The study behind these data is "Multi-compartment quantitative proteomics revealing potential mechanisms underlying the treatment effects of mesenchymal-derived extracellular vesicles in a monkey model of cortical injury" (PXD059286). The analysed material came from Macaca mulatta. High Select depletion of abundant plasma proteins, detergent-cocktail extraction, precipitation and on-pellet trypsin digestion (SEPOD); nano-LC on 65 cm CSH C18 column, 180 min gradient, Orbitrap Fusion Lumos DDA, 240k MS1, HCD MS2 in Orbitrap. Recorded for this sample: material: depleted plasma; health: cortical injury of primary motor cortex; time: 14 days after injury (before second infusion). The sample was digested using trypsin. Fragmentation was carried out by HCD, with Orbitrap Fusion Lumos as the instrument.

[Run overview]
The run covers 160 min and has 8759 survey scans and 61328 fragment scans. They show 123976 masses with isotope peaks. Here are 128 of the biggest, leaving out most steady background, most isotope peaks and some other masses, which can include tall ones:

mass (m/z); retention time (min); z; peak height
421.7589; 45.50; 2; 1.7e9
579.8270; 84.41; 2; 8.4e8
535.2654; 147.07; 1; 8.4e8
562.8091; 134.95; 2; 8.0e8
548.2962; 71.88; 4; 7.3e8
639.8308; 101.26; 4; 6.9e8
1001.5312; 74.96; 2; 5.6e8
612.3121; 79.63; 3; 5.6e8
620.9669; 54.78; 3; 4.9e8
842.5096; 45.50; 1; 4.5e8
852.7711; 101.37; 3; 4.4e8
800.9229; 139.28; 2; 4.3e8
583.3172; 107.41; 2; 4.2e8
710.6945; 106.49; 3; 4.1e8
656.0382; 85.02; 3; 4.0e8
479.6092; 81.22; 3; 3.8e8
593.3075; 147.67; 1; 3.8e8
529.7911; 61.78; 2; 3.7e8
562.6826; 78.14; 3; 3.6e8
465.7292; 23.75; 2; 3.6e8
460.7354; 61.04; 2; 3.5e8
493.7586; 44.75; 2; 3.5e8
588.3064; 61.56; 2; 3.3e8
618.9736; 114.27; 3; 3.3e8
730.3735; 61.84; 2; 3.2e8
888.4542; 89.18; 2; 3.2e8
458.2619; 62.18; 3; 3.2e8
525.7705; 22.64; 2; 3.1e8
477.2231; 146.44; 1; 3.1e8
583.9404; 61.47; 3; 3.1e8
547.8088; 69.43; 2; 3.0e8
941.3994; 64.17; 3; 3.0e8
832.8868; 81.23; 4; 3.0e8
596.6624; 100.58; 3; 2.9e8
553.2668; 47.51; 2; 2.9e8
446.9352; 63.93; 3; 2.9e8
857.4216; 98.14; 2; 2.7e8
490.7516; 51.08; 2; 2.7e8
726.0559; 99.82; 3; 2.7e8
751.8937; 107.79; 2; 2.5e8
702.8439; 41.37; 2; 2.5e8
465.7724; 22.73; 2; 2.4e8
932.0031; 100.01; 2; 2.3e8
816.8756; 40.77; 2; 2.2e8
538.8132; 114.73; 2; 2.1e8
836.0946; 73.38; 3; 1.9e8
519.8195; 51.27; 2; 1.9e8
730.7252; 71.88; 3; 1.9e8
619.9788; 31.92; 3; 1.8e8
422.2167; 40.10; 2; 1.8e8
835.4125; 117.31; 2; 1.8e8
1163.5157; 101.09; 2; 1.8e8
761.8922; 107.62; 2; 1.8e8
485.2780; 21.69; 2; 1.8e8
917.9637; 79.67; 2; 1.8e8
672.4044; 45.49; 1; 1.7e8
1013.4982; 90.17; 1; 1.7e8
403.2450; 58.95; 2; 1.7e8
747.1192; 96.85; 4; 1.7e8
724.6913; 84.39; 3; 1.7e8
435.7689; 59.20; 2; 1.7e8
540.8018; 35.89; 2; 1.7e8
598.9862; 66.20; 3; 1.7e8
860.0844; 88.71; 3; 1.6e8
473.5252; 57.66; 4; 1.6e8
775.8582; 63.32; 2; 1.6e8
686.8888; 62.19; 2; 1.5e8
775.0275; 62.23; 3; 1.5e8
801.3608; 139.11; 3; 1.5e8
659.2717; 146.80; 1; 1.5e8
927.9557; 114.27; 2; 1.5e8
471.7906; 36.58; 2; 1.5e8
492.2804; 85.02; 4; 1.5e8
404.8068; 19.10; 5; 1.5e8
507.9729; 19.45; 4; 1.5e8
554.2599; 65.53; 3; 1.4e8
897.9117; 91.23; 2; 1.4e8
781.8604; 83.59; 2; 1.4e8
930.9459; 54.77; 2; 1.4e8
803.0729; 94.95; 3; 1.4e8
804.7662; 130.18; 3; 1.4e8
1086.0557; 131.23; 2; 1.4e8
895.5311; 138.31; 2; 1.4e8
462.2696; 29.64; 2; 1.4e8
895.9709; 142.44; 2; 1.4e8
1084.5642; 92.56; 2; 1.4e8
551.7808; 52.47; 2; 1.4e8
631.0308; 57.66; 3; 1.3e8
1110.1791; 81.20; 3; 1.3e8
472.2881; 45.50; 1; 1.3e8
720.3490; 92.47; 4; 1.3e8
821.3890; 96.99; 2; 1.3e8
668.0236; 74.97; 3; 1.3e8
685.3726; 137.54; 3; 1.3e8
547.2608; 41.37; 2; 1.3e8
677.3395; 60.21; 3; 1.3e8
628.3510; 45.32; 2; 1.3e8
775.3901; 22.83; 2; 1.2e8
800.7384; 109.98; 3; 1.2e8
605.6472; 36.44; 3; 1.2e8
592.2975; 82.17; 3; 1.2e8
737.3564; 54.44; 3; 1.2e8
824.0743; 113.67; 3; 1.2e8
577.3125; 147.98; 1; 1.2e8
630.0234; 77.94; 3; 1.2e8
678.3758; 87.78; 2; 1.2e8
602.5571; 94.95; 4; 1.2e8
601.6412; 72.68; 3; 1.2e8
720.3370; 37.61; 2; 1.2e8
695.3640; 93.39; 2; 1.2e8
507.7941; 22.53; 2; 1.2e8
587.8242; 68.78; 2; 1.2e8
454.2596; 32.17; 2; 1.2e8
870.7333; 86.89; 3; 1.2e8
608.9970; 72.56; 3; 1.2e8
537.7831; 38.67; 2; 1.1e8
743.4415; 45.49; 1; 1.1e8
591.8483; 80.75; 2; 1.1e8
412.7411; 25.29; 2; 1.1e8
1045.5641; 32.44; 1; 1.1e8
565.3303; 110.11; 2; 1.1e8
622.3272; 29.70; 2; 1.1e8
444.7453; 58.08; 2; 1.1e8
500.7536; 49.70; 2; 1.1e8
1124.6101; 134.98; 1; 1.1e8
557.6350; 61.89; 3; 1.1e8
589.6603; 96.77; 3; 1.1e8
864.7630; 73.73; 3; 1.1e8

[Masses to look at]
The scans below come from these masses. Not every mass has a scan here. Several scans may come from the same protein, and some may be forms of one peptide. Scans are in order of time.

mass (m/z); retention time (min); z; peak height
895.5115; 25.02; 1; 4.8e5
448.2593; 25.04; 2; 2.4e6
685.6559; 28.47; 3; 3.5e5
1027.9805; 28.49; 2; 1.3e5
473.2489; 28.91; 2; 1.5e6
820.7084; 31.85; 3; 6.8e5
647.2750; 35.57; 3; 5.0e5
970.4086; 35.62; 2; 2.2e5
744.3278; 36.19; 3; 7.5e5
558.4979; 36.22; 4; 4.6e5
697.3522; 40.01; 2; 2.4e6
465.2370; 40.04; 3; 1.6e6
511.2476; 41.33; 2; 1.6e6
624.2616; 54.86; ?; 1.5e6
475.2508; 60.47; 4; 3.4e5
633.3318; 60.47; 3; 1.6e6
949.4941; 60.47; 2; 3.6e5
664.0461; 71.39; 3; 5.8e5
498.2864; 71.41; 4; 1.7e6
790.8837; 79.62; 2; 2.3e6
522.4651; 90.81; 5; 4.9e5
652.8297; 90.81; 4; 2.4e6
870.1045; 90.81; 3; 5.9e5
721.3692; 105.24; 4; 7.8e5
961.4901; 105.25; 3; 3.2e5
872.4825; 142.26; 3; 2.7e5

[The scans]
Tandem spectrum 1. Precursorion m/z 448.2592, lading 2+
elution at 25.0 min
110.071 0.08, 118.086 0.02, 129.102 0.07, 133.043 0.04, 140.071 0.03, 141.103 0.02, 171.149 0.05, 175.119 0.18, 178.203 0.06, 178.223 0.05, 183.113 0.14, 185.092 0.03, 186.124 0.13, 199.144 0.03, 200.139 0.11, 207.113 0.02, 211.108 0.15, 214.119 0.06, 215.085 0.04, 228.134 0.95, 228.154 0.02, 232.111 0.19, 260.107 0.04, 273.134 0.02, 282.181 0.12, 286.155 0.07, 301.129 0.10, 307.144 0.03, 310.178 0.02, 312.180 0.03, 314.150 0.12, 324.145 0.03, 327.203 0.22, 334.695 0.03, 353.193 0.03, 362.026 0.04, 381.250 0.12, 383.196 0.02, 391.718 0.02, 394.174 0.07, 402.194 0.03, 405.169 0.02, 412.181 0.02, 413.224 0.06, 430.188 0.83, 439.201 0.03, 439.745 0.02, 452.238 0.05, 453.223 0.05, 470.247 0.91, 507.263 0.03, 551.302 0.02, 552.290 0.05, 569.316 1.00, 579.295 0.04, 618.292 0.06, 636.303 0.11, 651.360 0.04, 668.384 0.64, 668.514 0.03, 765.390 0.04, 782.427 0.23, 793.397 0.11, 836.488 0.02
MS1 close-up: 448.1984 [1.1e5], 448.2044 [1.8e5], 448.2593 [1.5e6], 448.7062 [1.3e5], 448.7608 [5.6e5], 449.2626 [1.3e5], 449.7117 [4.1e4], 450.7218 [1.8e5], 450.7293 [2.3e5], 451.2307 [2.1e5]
Best match: LNVVGTHR
Certainty: confident, 99%
Annotation: 569.316 y5; 228.134 b2; 470.247 y4; 668.384 y6; 782.427 y7; 327.203 b3; 175.119 y1; 211.108 b2-NH3; 186.124 internal-NV-CO; 200.139 a2; 110.071 Imm-H; 413.224 y3; 214.119 internal-NV; 452.238 y4-H2O; 552.290 y5-NH3; 171.149 internal-VV-CO; 453.223 y4-NH3; 651.360 y6-NH3; 312.180 y2; 334.695 y6 2+; 199.144 internal-VV; 310.178 b3-NH3; 439.745 prec-NH3 2+; 551.302 y5-H2O; 391.718 y7 2+

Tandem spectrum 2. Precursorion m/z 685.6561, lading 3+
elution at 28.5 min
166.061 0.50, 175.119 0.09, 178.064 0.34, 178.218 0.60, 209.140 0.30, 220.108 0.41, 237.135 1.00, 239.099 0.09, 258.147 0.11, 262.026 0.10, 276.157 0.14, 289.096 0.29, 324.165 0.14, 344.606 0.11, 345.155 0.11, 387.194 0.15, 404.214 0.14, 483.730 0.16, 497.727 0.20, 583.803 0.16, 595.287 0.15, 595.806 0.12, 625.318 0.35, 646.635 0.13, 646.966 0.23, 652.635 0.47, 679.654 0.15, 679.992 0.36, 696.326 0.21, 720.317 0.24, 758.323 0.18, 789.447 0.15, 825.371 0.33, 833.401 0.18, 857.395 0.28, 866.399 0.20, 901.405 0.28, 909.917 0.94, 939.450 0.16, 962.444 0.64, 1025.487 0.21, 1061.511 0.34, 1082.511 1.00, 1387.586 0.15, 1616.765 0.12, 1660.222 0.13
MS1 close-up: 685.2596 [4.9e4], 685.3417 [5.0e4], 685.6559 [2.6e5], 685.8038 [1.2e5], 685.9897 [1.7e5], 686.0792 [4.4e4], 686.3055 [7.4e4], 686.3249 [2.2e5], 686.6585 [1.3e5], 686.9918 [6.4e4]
Best match: VHSGSFQNHVELSNDQEK
Certainty: confident, 99%
Annotation: 237.135 b2; 909.917 y16 2+; 962.444 y8; 652.635 y17 3+; 679.992 prec-H2O 3+ 13C; 1061.511 y9; 209.140 a2; 857.395 b8; 901.405 y16-NH3 2+; 720.317 y6; 866.399 y15 2+; 497.727 b9 2+; 833.401 y7; 679.654 prec-H2O 3+; 276.157 y2; 324.165 b3; 404.214 y3; 258.147 y2-H2O

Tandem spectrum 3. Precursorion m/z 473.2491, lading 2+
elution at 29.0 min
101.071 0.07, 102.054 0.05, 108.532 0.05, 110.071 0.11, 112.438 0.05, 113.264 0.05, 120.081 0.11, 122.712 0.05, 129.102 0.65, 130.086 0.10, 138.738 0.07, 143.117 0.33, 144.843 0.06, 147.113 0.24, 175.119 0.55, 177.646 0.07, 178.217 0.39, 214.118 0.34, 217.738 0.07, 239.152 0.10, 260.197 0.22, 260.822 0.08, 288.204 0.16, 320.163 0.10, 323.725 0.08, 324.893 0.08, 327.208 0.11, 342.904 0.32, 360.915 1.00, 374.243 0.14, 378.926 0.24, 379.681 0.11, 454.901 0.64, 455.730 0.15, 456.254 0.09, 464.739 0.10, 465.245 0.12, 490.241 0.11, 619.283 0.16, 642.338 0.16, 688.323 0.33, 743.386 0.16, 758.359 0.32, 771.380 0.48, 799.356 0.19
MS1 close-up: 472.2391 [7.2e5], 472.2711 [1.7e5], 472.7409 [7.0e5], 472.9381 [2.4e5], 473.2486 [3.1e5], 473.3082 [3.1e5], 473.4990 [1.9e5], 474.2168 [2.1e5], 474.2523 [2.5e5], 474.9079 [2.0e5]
Best match: GLREWER
Certainty: fairly confident, 90%
Annotation: 175.119 y1; 771.380 b6; 143.117 a2; 758.359 y5-NH3; 743.386 a6; 619.283 y4; 642.338 b5; 465.245 prec-NH3 2+ 13C; 379.681 y5-NH3 2+; 490.241 y3; 464.739 prec-NH3 2+; 456.254 b4; 102.054 Imm-E

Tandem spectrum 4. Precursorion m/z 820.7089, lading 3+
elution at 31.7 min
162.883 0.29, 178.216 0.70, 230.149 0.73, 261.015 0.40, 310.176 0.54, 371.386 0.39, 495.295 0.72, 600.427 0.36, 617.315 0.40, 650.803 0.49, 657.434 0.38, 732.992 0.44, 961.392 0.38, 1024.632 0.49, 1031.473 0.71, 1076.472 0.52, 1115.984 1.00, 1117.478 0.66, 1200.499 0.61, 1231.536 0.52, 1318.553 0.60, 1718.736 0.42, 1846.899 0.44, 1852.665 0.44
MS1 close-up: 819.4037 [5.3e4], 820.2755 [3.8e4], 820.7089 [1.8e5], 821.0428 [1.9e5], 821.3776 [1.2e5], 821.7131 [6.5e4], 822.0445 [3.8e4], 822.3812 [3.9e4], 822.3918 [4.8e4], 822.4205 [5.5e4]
Best match: TKGTFAHHDFSAEYEEDGKYK
Certainty: fairly confident, 90%
Annotation: 1115.984 y19 2+; 230.149 b2; 495.295 y4; 1031.473 y8; 310.176 y2; 1231.536 y10; 650.803 b12 2+

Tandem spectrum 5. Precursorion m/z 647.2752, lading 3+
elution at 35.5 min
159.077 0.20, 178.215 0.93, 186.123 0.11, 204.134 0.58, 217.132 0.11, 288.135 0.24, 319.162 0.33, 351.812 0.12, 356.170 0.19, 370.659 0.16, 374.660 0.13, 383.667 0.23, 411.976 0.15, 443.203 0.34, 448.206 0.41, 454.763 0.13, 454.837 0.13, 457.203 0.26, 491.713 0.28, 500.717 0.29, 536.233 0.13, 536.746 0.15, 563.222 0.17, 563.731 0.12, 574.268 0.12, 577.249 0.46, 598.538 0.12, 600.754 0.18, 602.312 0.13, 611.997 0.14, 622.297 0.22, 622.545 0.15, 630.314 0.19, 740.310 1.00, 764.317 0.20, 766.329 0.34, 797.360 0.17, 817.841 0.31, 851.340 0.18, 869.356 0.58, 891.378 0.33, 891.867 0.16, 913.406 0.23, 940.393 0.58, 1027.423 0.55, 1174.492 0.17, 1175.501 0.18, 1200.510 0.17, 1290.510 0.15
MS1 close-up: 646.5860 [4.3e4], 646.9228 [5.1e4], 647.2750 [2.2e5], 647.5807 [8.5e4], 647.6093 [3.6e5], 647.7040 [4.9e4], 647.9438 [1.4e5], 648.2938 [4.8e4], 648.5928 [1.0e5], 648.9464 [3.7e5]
Best match: GTFAHHDFSAEYEEDGK
Certainty: confident, 99%
Annotation: 740.310 y6; 204.134 y2; 940.393 y8; 869.356 y7; 1027.423 y9; 577.249 y5; 448.206 y4; 766.329 b7; 891.378 y15 2+; 319.162 y3; 817.841 y14 2+; 500.717 b9 2+; 491.713 b9-H2O 2+; 457.203 b8 2+; 288.135 b3-H2O; 383.667 b7 2+; 913.406 b8; 159.077 b2; 356.170 internal-FAH; 600.754 b11 2+; 851.340 y7-H2O; 1175.501 y10 13C; 1200.510 b11; 1174.492 y10; 370.659 y6 2+; 536.233 b10 2+; 374.660 b7-H2O 2+; 186.123 y2-H2O

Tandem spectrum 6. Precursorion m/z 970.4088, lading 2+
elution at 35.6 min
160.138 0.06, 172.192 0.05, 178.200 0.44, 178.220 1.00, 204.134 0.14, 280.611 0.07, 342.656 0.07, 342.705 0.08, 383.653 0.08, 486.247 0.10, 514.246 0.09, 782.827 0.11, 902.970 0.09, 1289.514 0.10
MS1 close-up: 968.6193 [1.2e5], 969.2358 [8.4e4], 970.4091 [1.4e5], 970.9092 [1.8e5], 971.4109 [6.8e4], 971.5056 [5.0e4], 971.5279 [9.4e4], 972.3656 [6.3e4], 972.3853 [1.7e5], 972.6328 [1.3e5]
Best match: GTFAHHDFSAEYEEDGK
Certainty: tentative, 60%
Annotation: 204.134 y2; 1289.514 y11; 486.247 a5; 514.246 b5

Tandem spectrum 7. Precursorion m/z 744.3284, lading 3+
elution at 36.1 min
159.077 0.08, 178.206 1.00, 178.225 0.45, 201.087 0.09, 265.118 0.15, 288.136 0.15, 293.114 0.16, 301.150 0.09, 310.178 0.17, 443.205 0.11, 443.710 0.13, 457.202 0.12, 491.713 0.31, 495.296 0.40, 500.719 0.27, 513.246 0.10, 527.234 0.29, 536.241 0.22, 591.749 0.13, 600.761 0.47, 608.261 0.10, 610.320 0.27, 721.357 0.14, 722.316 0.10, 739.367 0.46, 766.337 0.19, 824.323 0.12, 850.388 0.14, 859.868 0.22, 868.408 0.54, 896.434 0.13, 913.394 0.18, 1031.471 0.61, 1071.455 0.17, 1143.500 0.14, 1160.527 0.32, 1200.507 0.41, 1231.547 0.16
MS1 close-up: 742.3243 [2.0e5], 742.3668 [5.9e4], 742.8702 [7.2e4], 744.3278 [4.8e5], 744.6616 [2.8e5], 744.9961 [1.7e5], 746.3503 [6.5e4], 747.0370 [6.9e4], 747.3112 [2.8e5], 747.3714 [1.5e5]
Against scan 4, this peptide measures about 229.14 Da lighter. Recurring here: that scan's y2, y4, y8 and y10. Moved by the same mass, divided by the ion's charge: scan 4's b12 2+ to 536.241 (b10 2+ here).
Best match: GTFAHHDFSAEYEEDGKYK
Certainty: confident, 99%
Annotation: 1031.471 y8; 868.408 y7; 600.761 b11 2+; 739.367 y6; 1200.507 b11; 495.296 y4; 1160.527 y9; 491.713 b9-H2O 2+; 527.234 b10-H2O 2+; 500.719 b9 2+; 610.320 y5; 536.241 b10 2+; 766.337 b7; 913.394 b8; 1071.455 b10; 310.178 y2; 1231.547 y10; 293.114 internal-EY; 265.118 internal-EY-CO; 288.136 b3-H2O; 850.388 y7-H2O; 721.357 y6-H2O; 1143.500 y9-NH3; 591.749 b11-H2O 2+; 457.202 b8 2+; 301.150 internal-DGK; 201.087 internal-AE; 159.077 b2

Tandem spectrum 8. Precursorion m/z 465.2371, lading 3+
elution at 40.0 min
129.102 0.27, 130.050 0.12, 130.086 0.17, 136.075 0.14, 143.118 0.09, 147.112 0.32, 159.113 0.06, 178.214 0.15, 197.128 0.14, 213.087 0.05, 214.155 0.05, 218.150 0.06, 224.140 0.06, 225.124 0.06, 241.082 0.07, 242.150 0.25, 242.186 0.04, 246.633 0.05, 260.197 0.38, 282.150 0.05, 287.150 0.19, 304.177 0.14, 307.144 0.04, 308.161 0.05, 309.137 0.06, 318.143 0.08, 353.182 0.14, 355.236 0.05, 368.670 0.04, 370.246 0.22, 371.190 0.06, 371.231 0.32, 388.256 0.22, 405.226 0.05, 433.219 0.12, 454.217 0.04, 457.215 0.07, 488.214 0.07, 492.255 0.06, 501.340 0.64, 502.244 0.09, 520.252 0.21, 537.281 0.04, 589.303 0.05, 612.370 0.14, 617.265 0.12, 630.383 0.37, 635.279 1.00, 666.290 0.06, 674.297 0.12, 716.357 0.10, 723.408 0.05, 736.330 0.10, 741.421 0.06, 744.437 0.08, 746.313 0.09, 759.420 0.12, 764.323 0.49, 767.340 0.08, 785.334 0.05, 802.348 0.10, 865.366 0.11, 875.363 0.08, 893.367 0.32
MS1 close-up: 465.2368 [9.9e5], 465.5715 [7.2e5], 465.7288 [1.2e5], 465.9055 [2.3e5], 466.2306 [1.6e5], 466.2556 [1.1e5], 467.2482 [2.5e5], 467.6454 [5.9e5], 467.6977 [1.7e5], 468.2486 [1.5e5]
Best match: FRESDEEIQIK
Certainty: confident, 99%
Annotation: 635.279 b5; 501.340 y4; 764.323 b6; 260.197 y2; 630.383 y5; 893.367 b7; 371.231 y3-NH3; 147.112 y1; 129.102 y1-H2O; 242.150 internal-IQ; 388.256 y3; 370.246 y3-H2O; 520.252 b4; 287.150 b2-NH3; 130.086 y1-NH3; 304.177 b2; 612.370 y5-H2O; 617.265 b5-H2O; 759.420 y6; 433.219 b3; 865.366 a7; 736.330 a6; 502.244 b4-H2O; 746.313 b6-H2O; 318.143 b5 2+; 488.214 internal-RESD; 309.137 b5-H2O 2+; 492.255 a4; 741.421 y6-H2O; 214.155 internal-IQ-CO; 355.236 internal-IQI; 405.226 a3; 242.186 y2-H2O

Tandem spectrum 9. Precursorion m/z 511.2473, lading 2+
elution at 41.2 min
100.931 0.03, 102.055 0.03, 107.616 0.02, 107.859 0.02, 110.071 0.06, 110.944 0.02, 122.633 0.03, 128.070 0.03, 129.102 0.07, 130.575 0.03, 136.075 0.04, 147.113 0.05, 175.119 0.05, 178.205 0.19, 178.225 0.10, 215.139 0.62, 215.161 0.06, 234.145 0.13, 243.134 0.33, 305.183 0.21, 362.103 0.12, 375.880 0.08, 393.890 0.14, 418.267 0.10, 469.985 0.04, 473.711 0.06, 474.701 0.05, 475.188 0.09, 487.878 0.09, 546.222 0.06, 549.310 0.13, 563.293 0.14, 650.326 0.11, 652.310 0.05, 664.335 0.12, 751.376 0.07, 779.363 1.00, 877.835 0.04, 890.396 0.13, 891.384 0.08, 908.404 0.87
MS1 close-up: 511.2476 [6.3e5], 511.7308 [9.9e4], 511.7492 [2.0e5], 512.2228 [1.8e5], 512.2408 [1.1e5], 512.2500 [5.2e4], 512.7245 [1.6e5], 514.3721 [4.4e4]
Best match: IEDDMLASK
Certainty: confident, 99%
Annotation: 779.363 y7; 908.404 y8; 215.139 a2; 243.134 b2; 305.183 y3; 234.145 y2; 549.310 y5; 890.396 y8-H2O; 362.103 internal-DDM; 664.335 y6; 418.267 y4; 475.188 internal-DDML; 891.384 y8-NH3; 129.102 y1-H2O; 147.113 y1; 102.055 Imm-E

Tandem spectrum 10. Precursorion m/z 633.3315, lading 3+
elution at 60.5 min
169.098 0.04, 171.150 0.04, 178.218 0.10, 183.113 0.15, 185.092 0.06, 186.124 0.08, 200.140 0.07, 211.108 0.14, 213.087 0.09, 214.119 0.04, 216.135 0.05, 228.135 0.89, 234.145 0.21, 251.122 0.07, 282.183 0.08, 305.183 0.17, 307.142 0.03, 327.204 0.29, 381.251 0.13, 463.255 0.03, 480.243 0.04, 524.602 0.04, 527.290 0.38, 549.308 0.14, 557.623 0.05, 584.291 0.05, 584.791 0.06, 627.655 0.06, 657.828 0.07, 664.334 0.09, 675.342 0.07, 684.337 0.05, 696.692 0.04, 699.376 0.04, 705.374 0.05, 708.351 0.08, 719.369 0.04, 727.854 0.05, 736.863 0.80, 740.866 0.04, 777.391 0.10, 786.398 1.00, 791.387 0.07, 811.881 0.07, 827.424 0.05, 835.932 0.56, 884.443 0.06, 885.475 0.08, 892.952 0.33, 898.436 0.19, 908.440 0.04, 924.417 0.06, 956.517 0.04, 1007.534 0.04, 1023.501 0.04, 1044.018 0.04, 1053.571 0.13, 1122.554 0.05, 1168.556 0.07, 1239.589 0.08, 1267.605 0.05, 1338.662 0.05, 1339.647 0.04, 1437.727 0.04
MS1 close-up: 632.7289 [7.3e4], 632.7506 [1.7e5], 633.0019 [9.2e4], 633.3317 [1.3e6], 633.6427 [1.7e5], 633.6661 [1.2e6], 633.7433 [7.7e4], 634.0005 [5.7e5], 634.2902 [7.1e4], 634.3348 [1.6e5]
Compared with scan 9, the neutral mass is about 876.49 Da heavier. Recurring here: scan 9's y2, y3, y5 and y6.
Best match: LNVVGTHRIEDDMLASK
Certainty: confident, 99%
Annotation: 786.398 y14 2+; 228.135 b2; 736.863 y13 2+; 835.932 y15 2+; 892.952 y16 2+; 327.204 b3; 234.145 y2; 305.183 y3; 211.108 b2-NH3; 549.308 y5; 777.391 y14-H2O 2+; 664.334 y6; 186.124 internal-NV-CO; 708.351 y12 2+; 657.828 y11 2+; 675.342 b12 2+; 200.140 a2; 884.443 y16-NH3 2+; 627.655 prec-NH3 3+; 216.135 y2-H2O; 557.623 y15 3+; 727.854 y13-H2O 2+; 827.424 y15-NH3 2+; 524.602 y14 3+; 214.119 internal-NV; 740.866 b13 2+

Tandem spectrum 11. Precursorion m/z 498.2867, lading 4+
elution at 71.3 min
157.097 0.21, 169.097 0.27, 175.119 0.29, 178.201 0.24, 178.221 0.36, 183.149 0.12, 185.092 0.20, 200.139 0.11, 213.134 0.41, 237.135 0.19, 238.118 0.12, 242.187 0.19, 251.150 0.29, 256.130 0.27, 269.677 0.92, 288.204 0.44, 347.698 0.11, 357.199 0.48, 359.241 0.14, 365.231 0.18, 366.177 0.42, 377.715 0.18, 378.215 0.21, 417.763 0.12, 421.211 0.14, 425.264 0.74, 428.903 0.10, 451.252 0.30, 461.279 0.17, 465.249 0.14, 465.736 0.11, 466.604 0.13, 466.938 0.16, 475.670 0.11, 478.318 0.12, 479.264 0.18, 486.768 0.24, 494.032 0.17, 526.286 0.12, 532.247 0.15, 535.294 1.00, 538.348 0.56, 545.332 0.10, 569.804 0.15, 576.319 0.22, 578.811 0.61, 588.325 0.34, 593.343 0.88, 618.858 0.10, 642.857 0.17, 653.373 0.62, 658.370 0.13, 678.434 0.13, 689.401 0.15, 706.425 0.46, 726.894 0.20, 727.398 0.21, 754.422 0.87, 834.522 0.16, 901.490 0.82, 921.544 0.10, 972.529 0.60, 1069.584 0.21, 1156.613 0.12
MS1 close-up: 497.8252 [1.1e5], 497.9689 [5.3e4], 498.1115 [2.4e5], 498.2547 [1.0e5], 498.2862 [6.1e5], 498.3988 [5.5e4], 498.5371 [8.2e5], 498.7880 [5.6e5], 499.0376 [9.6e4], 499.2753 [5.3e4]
Best match: KVHLDIKSPAFTDLHLR
Certainty: confident, 99%
Annotation: 535.294 y9 2+; 269.677 y4 2+; 593.343 b5; 754.422 y6; 901.490 y7; 425.264 y3; 653.373 y5; 578.811 y10 2+; 972.529 y8; 538.348 y4; 357.199 y9 3+; 706.425 b6; 288.204 y2; 366.177 internal-HLD; 213.134 y3 2+; 588.325 y15 3+; 451.252 y7 2+; 251.150 internal-HL; 175.119 y1; 169.097 internal-PA; 256.130 internal-SPA; 486.768 y8 2+; 576.319 b5-NH3; 1069.584 y9; 727.398 b13 2+ 13C; 157.097 internal-SP-CO; 726.894 b13 2+; 185.092 internal-SP; 237.135 internal-VH; 242.187 internal-IK; 479.264 internal-HLDI; 377.715 y6 2+; 365.231 b3; 642.857 y11 2+; 461.279 b8 2+; 494.032 prec-NH3 4+; 834.522 b7; 466.938 y12 3+ 13C; 689.401 b6-NH3; 569.804 y10-H2O 2+; 465.249 internal-VHLD; 466.604 y12 3+; 678.434 a6; 1156.613 y10; 478.318 b4; 238.118 internal-SPA-H2O; 526.286 y9-H2O 2+; 417.763 b7 2+; 428.903 y11 3+; 921.544 b8; 618.858 b11 2+; 545.332 b10 2+

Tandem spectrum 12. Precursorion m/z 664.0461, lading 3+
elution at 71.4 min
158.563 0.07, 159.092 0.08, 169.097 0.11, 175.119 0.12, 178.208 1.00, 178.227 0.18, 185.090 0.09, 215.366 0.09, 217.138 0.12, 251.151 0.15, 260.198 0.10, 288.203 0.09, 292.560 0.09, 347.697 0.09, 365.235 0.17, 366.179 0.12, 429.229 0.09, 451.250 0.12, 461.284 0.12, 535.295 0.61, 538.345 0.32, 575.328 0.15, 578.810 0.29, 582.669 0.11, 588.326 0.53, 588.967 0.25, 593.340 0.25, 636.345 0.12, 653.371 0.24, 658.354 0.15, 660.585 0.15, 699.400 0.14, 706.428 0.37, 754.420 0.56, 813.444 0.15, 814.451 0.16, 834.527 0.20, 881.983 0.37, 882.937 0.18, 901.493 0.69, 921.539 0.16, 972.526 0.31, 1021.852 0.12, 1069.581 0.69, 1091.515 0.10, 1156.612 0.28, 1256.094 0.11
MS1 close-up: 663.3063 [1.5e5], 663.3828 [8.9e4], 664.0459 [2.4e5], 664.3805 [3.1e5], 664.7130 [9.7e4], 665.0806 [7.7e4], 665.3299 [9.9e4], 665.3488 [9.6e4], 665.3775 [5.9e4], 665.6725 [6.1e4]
The same neutral mass as scan 11, at another charge and at about the same time. The peaks in common include scan 11's y7, y7 2+, y8, y9, y9 2+, y10, y10 2+ and y15 3+.
Best match: KVHLDIKSPAFTDLHLR
Certainty: confident, 99%
Annotation: 1069.581 y9; 901.493 y7; 535.295 y9 2+; 754.420 y6; 588.326 y15 3+; 706.428 b6; 881.983 y15 2+; 538.345 y4; 972.526 y8; 578.810 y10 2+; 1156.612 y10; 593.340 b5; 653.371 y5; 834.527 b7; 365.235 b3; 921.539 b8; 813.444 y14 2+; 251.151 internal-HL; 575.328 b5-H2O; 699.400 y12 2+; 366.179 internal-HLD; 175.119 y1; 451.250 y7 2+; 636.345 y5-NH3; 461.284 b8 2+; 169.097 internal-PA; 185.090 internal-SP; 288.203 y2

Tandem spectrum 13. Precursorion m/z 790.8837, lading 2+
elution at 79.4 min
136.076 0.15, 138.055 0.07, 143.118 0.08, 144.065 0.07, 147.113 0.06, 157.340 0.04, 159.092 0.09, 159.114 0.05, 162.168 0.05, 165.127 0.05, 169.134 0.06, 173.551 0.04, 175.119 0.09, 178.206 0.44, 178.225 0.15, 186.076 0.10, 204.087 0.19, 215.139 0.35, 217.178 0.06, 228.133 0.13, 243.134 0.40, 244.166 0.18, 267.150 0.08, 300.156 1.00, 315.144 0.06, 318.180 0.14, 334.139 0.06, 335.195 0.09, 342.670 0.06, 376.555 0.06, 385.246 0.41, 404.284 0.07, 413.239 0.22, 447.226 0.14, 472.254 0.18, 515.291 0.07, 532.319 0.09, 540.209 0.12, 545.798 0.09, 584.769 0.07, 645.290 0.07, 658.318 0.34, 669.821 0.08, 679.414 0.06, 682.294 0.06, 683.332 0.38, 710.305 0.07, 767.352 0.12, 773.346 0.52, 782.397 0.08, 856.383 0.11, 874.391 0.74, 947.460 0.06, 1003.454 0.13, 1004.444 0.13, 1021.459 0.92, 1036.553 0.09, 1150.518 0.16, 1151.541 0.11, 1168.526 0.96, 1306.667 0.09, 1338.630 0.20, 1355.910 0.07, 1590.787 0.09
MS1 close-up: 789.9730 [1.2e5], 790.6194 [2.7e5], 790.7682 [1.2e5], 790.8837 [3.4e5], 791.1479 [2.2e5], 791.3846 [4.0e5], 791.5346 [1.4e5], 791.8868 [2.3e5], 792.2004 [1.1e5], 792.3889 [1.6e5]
Best match: LEGLFFTN(deam)GEHTSK
Certainty: confident, 99%
Annotation: 300.156 b3; 1168.526 y10; 1021.459 y9; 874.391 y8; 773.346 y7; 385.246 a4; 243.134 b2; 215.139 a2; 658.318 y6; 413.239 b4; 1338.630 y12; 472.254 y4; 1150.518 y10-H2O; 318.180 internal-GLF; 447.226 internal-EGLF; 1003.454 y9-H2O; 856.383 y8-H2O; 335.195 y3; 669.821 y12 2+; 584.769 y10 2+; 147.113 y1

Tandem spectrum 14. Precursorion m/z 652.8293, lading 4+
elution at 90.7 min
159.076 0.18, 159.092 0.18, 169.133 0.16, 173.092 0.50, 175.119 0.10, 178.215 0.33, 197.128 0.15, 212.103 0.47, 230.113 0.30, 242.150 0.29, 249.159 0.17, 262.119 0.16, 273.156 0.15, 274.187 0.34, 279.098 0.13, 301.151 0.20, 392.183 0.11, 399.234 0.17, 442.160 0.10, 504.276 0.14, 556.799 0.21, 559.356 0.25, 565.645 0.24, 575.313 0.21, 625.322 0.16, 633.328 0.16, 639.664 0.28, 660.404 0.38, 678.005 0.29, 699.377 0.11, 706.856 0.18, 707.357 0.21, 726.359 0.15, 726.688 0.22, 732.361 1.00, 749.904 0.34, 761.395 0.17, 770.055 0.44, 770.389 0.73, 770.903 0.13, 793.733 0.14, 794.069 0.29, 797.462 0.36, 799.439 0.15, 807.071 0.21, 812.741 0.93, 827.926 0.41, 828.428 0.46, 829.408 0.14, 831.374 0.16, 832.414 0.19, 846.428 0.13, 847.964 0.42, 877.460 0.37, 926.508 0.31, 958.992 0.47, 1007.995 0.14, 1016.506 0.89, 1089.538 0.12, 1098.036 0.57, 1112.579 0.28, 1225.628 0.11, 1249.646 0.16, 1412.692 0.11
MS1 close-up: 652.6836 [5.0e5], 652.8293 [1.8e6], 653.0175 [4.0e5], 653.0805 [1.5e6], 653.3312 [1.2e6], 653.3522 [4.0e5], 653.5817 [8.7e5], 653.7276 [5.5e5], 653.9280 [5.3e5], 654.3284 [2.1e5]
Best match: ATGALYDYVNKYHWEHTGLTLR
Certainty: confident, 99%
Annotation: 732.361 y17 3+; 812.741 y20 3+; 1016.506 y16 2+; 770.389 y18 3+ 13C; 1098.036 y17 2+; 173.092 b2; 212.103 b3-H2O; 958.992 y15 2+; 828.428 y13 2+ 13C; 770.055 y18 3+; 827.926 y13 2+; 660.404 y6; 877.460 y14 2+; 797.462 y7; 926.508 y8; 230.113 b3; 794.069 y19 3+ 13C; 242.150 internal-GAL; 678.005 y16 3+; 639.664 y15 3+; 1112.579 y9; 559.356 y5; 556.799 y9 2+; 707.357 y11 2+ 13C; 301.151 b4; 159.076 internal-TG; 159.092 Imm-W; 706.856 y11 2+; 399.234 y7 2+; 625.322 y10 2+; 1249.646 y10; 273.156 a4; 1007.995 y16-NH3 2+; 793.733 y19 3+; 279.098 internal-YD; 846.428 y21 3+; 770.903 y12 2+; 392.183 internal-LYD; 175.119 y1; 442.160 internal-YDY

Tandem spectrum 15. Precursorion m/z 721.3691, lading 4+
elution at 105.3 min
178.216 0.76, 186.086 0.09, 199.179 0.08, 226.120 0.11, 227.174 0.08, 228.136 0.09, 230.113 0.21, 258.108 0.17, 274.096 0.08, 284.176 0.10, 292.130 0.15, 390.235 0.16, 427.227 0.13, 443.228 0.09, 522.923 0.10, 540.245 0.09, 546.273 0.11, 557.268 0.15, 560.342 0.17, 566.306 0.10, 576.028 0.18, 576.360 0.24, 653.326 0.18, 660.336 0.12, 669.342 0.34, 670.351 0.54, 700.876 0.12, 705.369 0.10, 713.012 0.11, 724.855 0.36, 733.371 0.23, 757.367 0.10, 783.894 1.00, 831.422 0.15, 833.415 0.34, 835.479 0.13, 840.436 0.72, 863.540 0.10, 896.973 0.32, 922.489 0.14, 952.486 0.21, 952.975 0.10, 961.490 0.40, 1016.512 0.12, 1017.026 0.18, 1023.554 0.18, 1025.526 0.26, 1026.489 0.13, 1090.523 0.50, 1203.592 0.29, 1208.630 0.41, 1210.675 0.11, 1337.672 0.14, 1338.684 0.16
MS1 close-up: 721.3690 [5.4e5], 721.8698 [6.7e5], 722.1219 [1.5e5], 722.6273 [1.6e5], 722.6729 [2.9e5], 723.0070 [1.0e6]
Best match: DKAQNLYQELLTQEGQTSFQGLKDK
Certainty: confident, 98%
Annotation: 783.894 y14 2+; 840.436 y15 2+; 670.351 b6; 1090.523 b9; 1208.630 y11; 961.490 b8; 724.855 y13-NH3 2+; 669.342 y12 2+; 833.415 b7; 896.973 y16 2+; 1203.592 b10; 1025.526 y18 2+; 733.371 y13 2+; 952.486 y17-H2O 2+; 230.113 internal-TQ; 653.326 b6-NH3; 1023.554 y9; 1017.026 y18-NH3 2+; 560.342 y5; 258.108 internal-QE; 390.235 y3; 1338.684 y12 13C; 557.268 b5; 292.130 internal-YQ; 831.422 y15-H2O 2+; 922.489 y8; 1337.672 y12; 835.479 y7; 1016.512 y18-H2O 2+; 660.336 y12-H2O 2+; 226.120 b2-H2O; 522.923 y14 3+; 952.975 y17-NH3 2+; 186.086 internal-GQ; 443.228 b4; 228.136 internal-NL; 540.245 b5-NH3; 199.179 internal-LL-CO; 227.174 internal-LL

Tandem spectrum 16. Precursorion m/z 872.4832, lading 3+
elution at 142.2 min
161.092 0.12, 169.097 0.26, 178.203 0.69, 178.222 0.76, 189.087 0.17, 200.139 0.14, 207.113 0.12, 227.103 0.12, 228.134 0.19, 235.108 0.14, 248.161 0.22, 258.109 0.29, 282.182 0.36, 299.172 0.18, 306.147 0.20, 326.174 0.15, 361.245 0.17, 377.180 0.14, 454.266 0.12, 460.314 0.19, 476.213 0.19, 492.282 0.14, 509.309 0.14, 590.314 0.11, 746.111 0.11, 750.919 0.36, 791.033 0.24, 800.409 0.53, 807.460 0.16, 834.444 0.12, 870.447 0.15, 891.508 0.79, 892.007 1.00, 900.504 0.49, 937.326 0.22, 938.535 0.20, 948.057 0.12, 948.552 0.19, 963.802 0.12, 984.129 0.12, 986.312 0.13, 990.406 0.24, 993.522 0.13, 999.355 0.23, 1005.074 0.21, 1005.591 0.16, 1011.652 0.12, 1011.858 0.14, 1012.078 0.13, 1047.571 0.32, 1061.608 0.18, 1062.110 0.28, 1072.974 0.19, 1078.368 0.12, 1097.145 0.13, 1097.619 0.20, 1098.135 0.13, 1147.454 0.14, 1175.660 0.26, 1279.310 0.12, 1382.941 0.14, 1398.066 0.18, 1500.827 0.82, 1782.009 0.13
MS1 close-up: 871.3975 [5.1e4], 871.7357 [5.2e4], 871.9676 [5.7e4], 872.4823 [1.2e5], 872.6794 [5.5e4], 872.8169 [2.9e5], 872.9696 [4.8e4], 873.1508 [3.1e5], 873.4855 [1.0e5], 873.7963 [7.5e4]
Best match: TSSFALNLPALPEVKFPEVDVLTK
Certainty: confident, 99%
Annotation: 892.007 y16 2+ 13C; 1500.827 y13; 891.508 y16 2+; 900.504 y8; 750.919 y13 2+; 282.182 internal-LPA; 1047.571 y9; 258.109 b3-H2O; 1062.110 y19 2+ 13C; 1175.660 y10; 248.161 y2; 1005.074 y18 2+; 306.147 internal-SFA; 476.213 b5-H2O; 948.552 y17 2+ 13C; 460.314 y4; 299.172 internal-ALN; 1061.608 y19 2+; 189.087 b2; 361.245 y3; 807.460 y14 2+; 326.174 internal-PEV; 1782.009 y16; 1097.145 y20 2+; 161.092 a2; 454.266 internal-PEVK; 834.444 b8; 948.057 y17 2+

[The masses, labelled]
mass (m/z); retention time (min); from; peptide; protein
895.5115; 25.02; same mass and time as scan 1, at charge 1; LNVVGTHR; APOB
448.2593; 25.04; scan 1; LNVVGTHR; APOB
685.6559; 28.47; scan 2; VHSGSFQNHVELSNDQEK; APOB
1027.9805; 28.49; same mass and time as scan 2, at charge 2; VHSGSFQNHVELSNDQEK; APOB
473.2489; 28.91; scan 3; GLREWER; APOB
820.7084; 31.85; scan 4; TKGTFAHHDFSAEYEEDGKYK; APOB
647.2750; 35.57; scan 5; GTFAHHDFSAEYEEDGK; APOB
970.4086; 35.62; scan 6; GTFAHHDFSAEYEEDGK (uncertain); APOB, if the peptide is right
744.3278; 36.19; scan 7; GTFAHHDFSAEYEEDGKYK; APOB
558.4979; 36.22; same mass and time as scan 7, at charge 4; GTFAHHDFSAEYEEDGKYK; APOB
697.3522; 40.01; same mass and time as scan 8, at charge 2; FRESDEEIQIK; APOB
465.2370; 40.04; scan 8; FRESDEEIQIK; APOB
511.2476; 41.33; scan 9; IEDDMLASK; APOB
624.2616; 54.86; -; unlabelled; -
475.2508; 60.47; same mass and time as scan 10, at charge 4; LNVVGTHRIEDDMLASK; APOB
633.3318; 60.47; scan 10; LNVVGTHRIEDDMLASK; APOB
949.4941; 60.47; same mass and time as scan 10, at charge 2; LNVVGTHRIEDDMLASK; APOB
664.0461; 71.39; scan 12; KVHLDIKSPAFTDLHLR; APOB
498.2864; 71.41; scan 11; KVHLDIKSPAFTDLHLR; APOB
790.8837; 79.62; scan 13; LEGLFFTN(deam)GEHTSK; APOB
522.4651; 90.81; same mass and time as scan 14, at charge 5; ATGALYDYVNKYHWEHTGLTLR; APOB
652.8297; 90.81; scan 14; ATGALYDYVNKYHWEHTGLTLR; APOB
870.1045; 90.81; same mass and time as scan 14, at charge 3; ATGALYDYVNKYHWEHTGLTLR; APOB
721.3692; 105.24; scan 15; DKAQNLYQELLTQEGQTSFQGLKDK; APOB
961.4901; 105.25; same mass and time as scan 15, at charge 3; DKAQNLYQELLTQEGQTSFQGLKDK; APOB
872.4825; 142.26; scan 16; TSSFALNLPALPEVKFPEVDVLTK; APOB

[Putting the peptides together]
- Scans 1, 2, 3, 4, 5, 7, 8, 9, 10, 11, 12, 13, 14, 15 and 16: 14 peptides of Apolipoprotein B-100 (APOB, F7CEU1). These scans cover residues 3569-3582, 3635-3652, 3772-3795, 3924-3985, 4037-4047, 4069-4090 and 4138-4162 of its 4555 residues. Scan 6 may belong here too.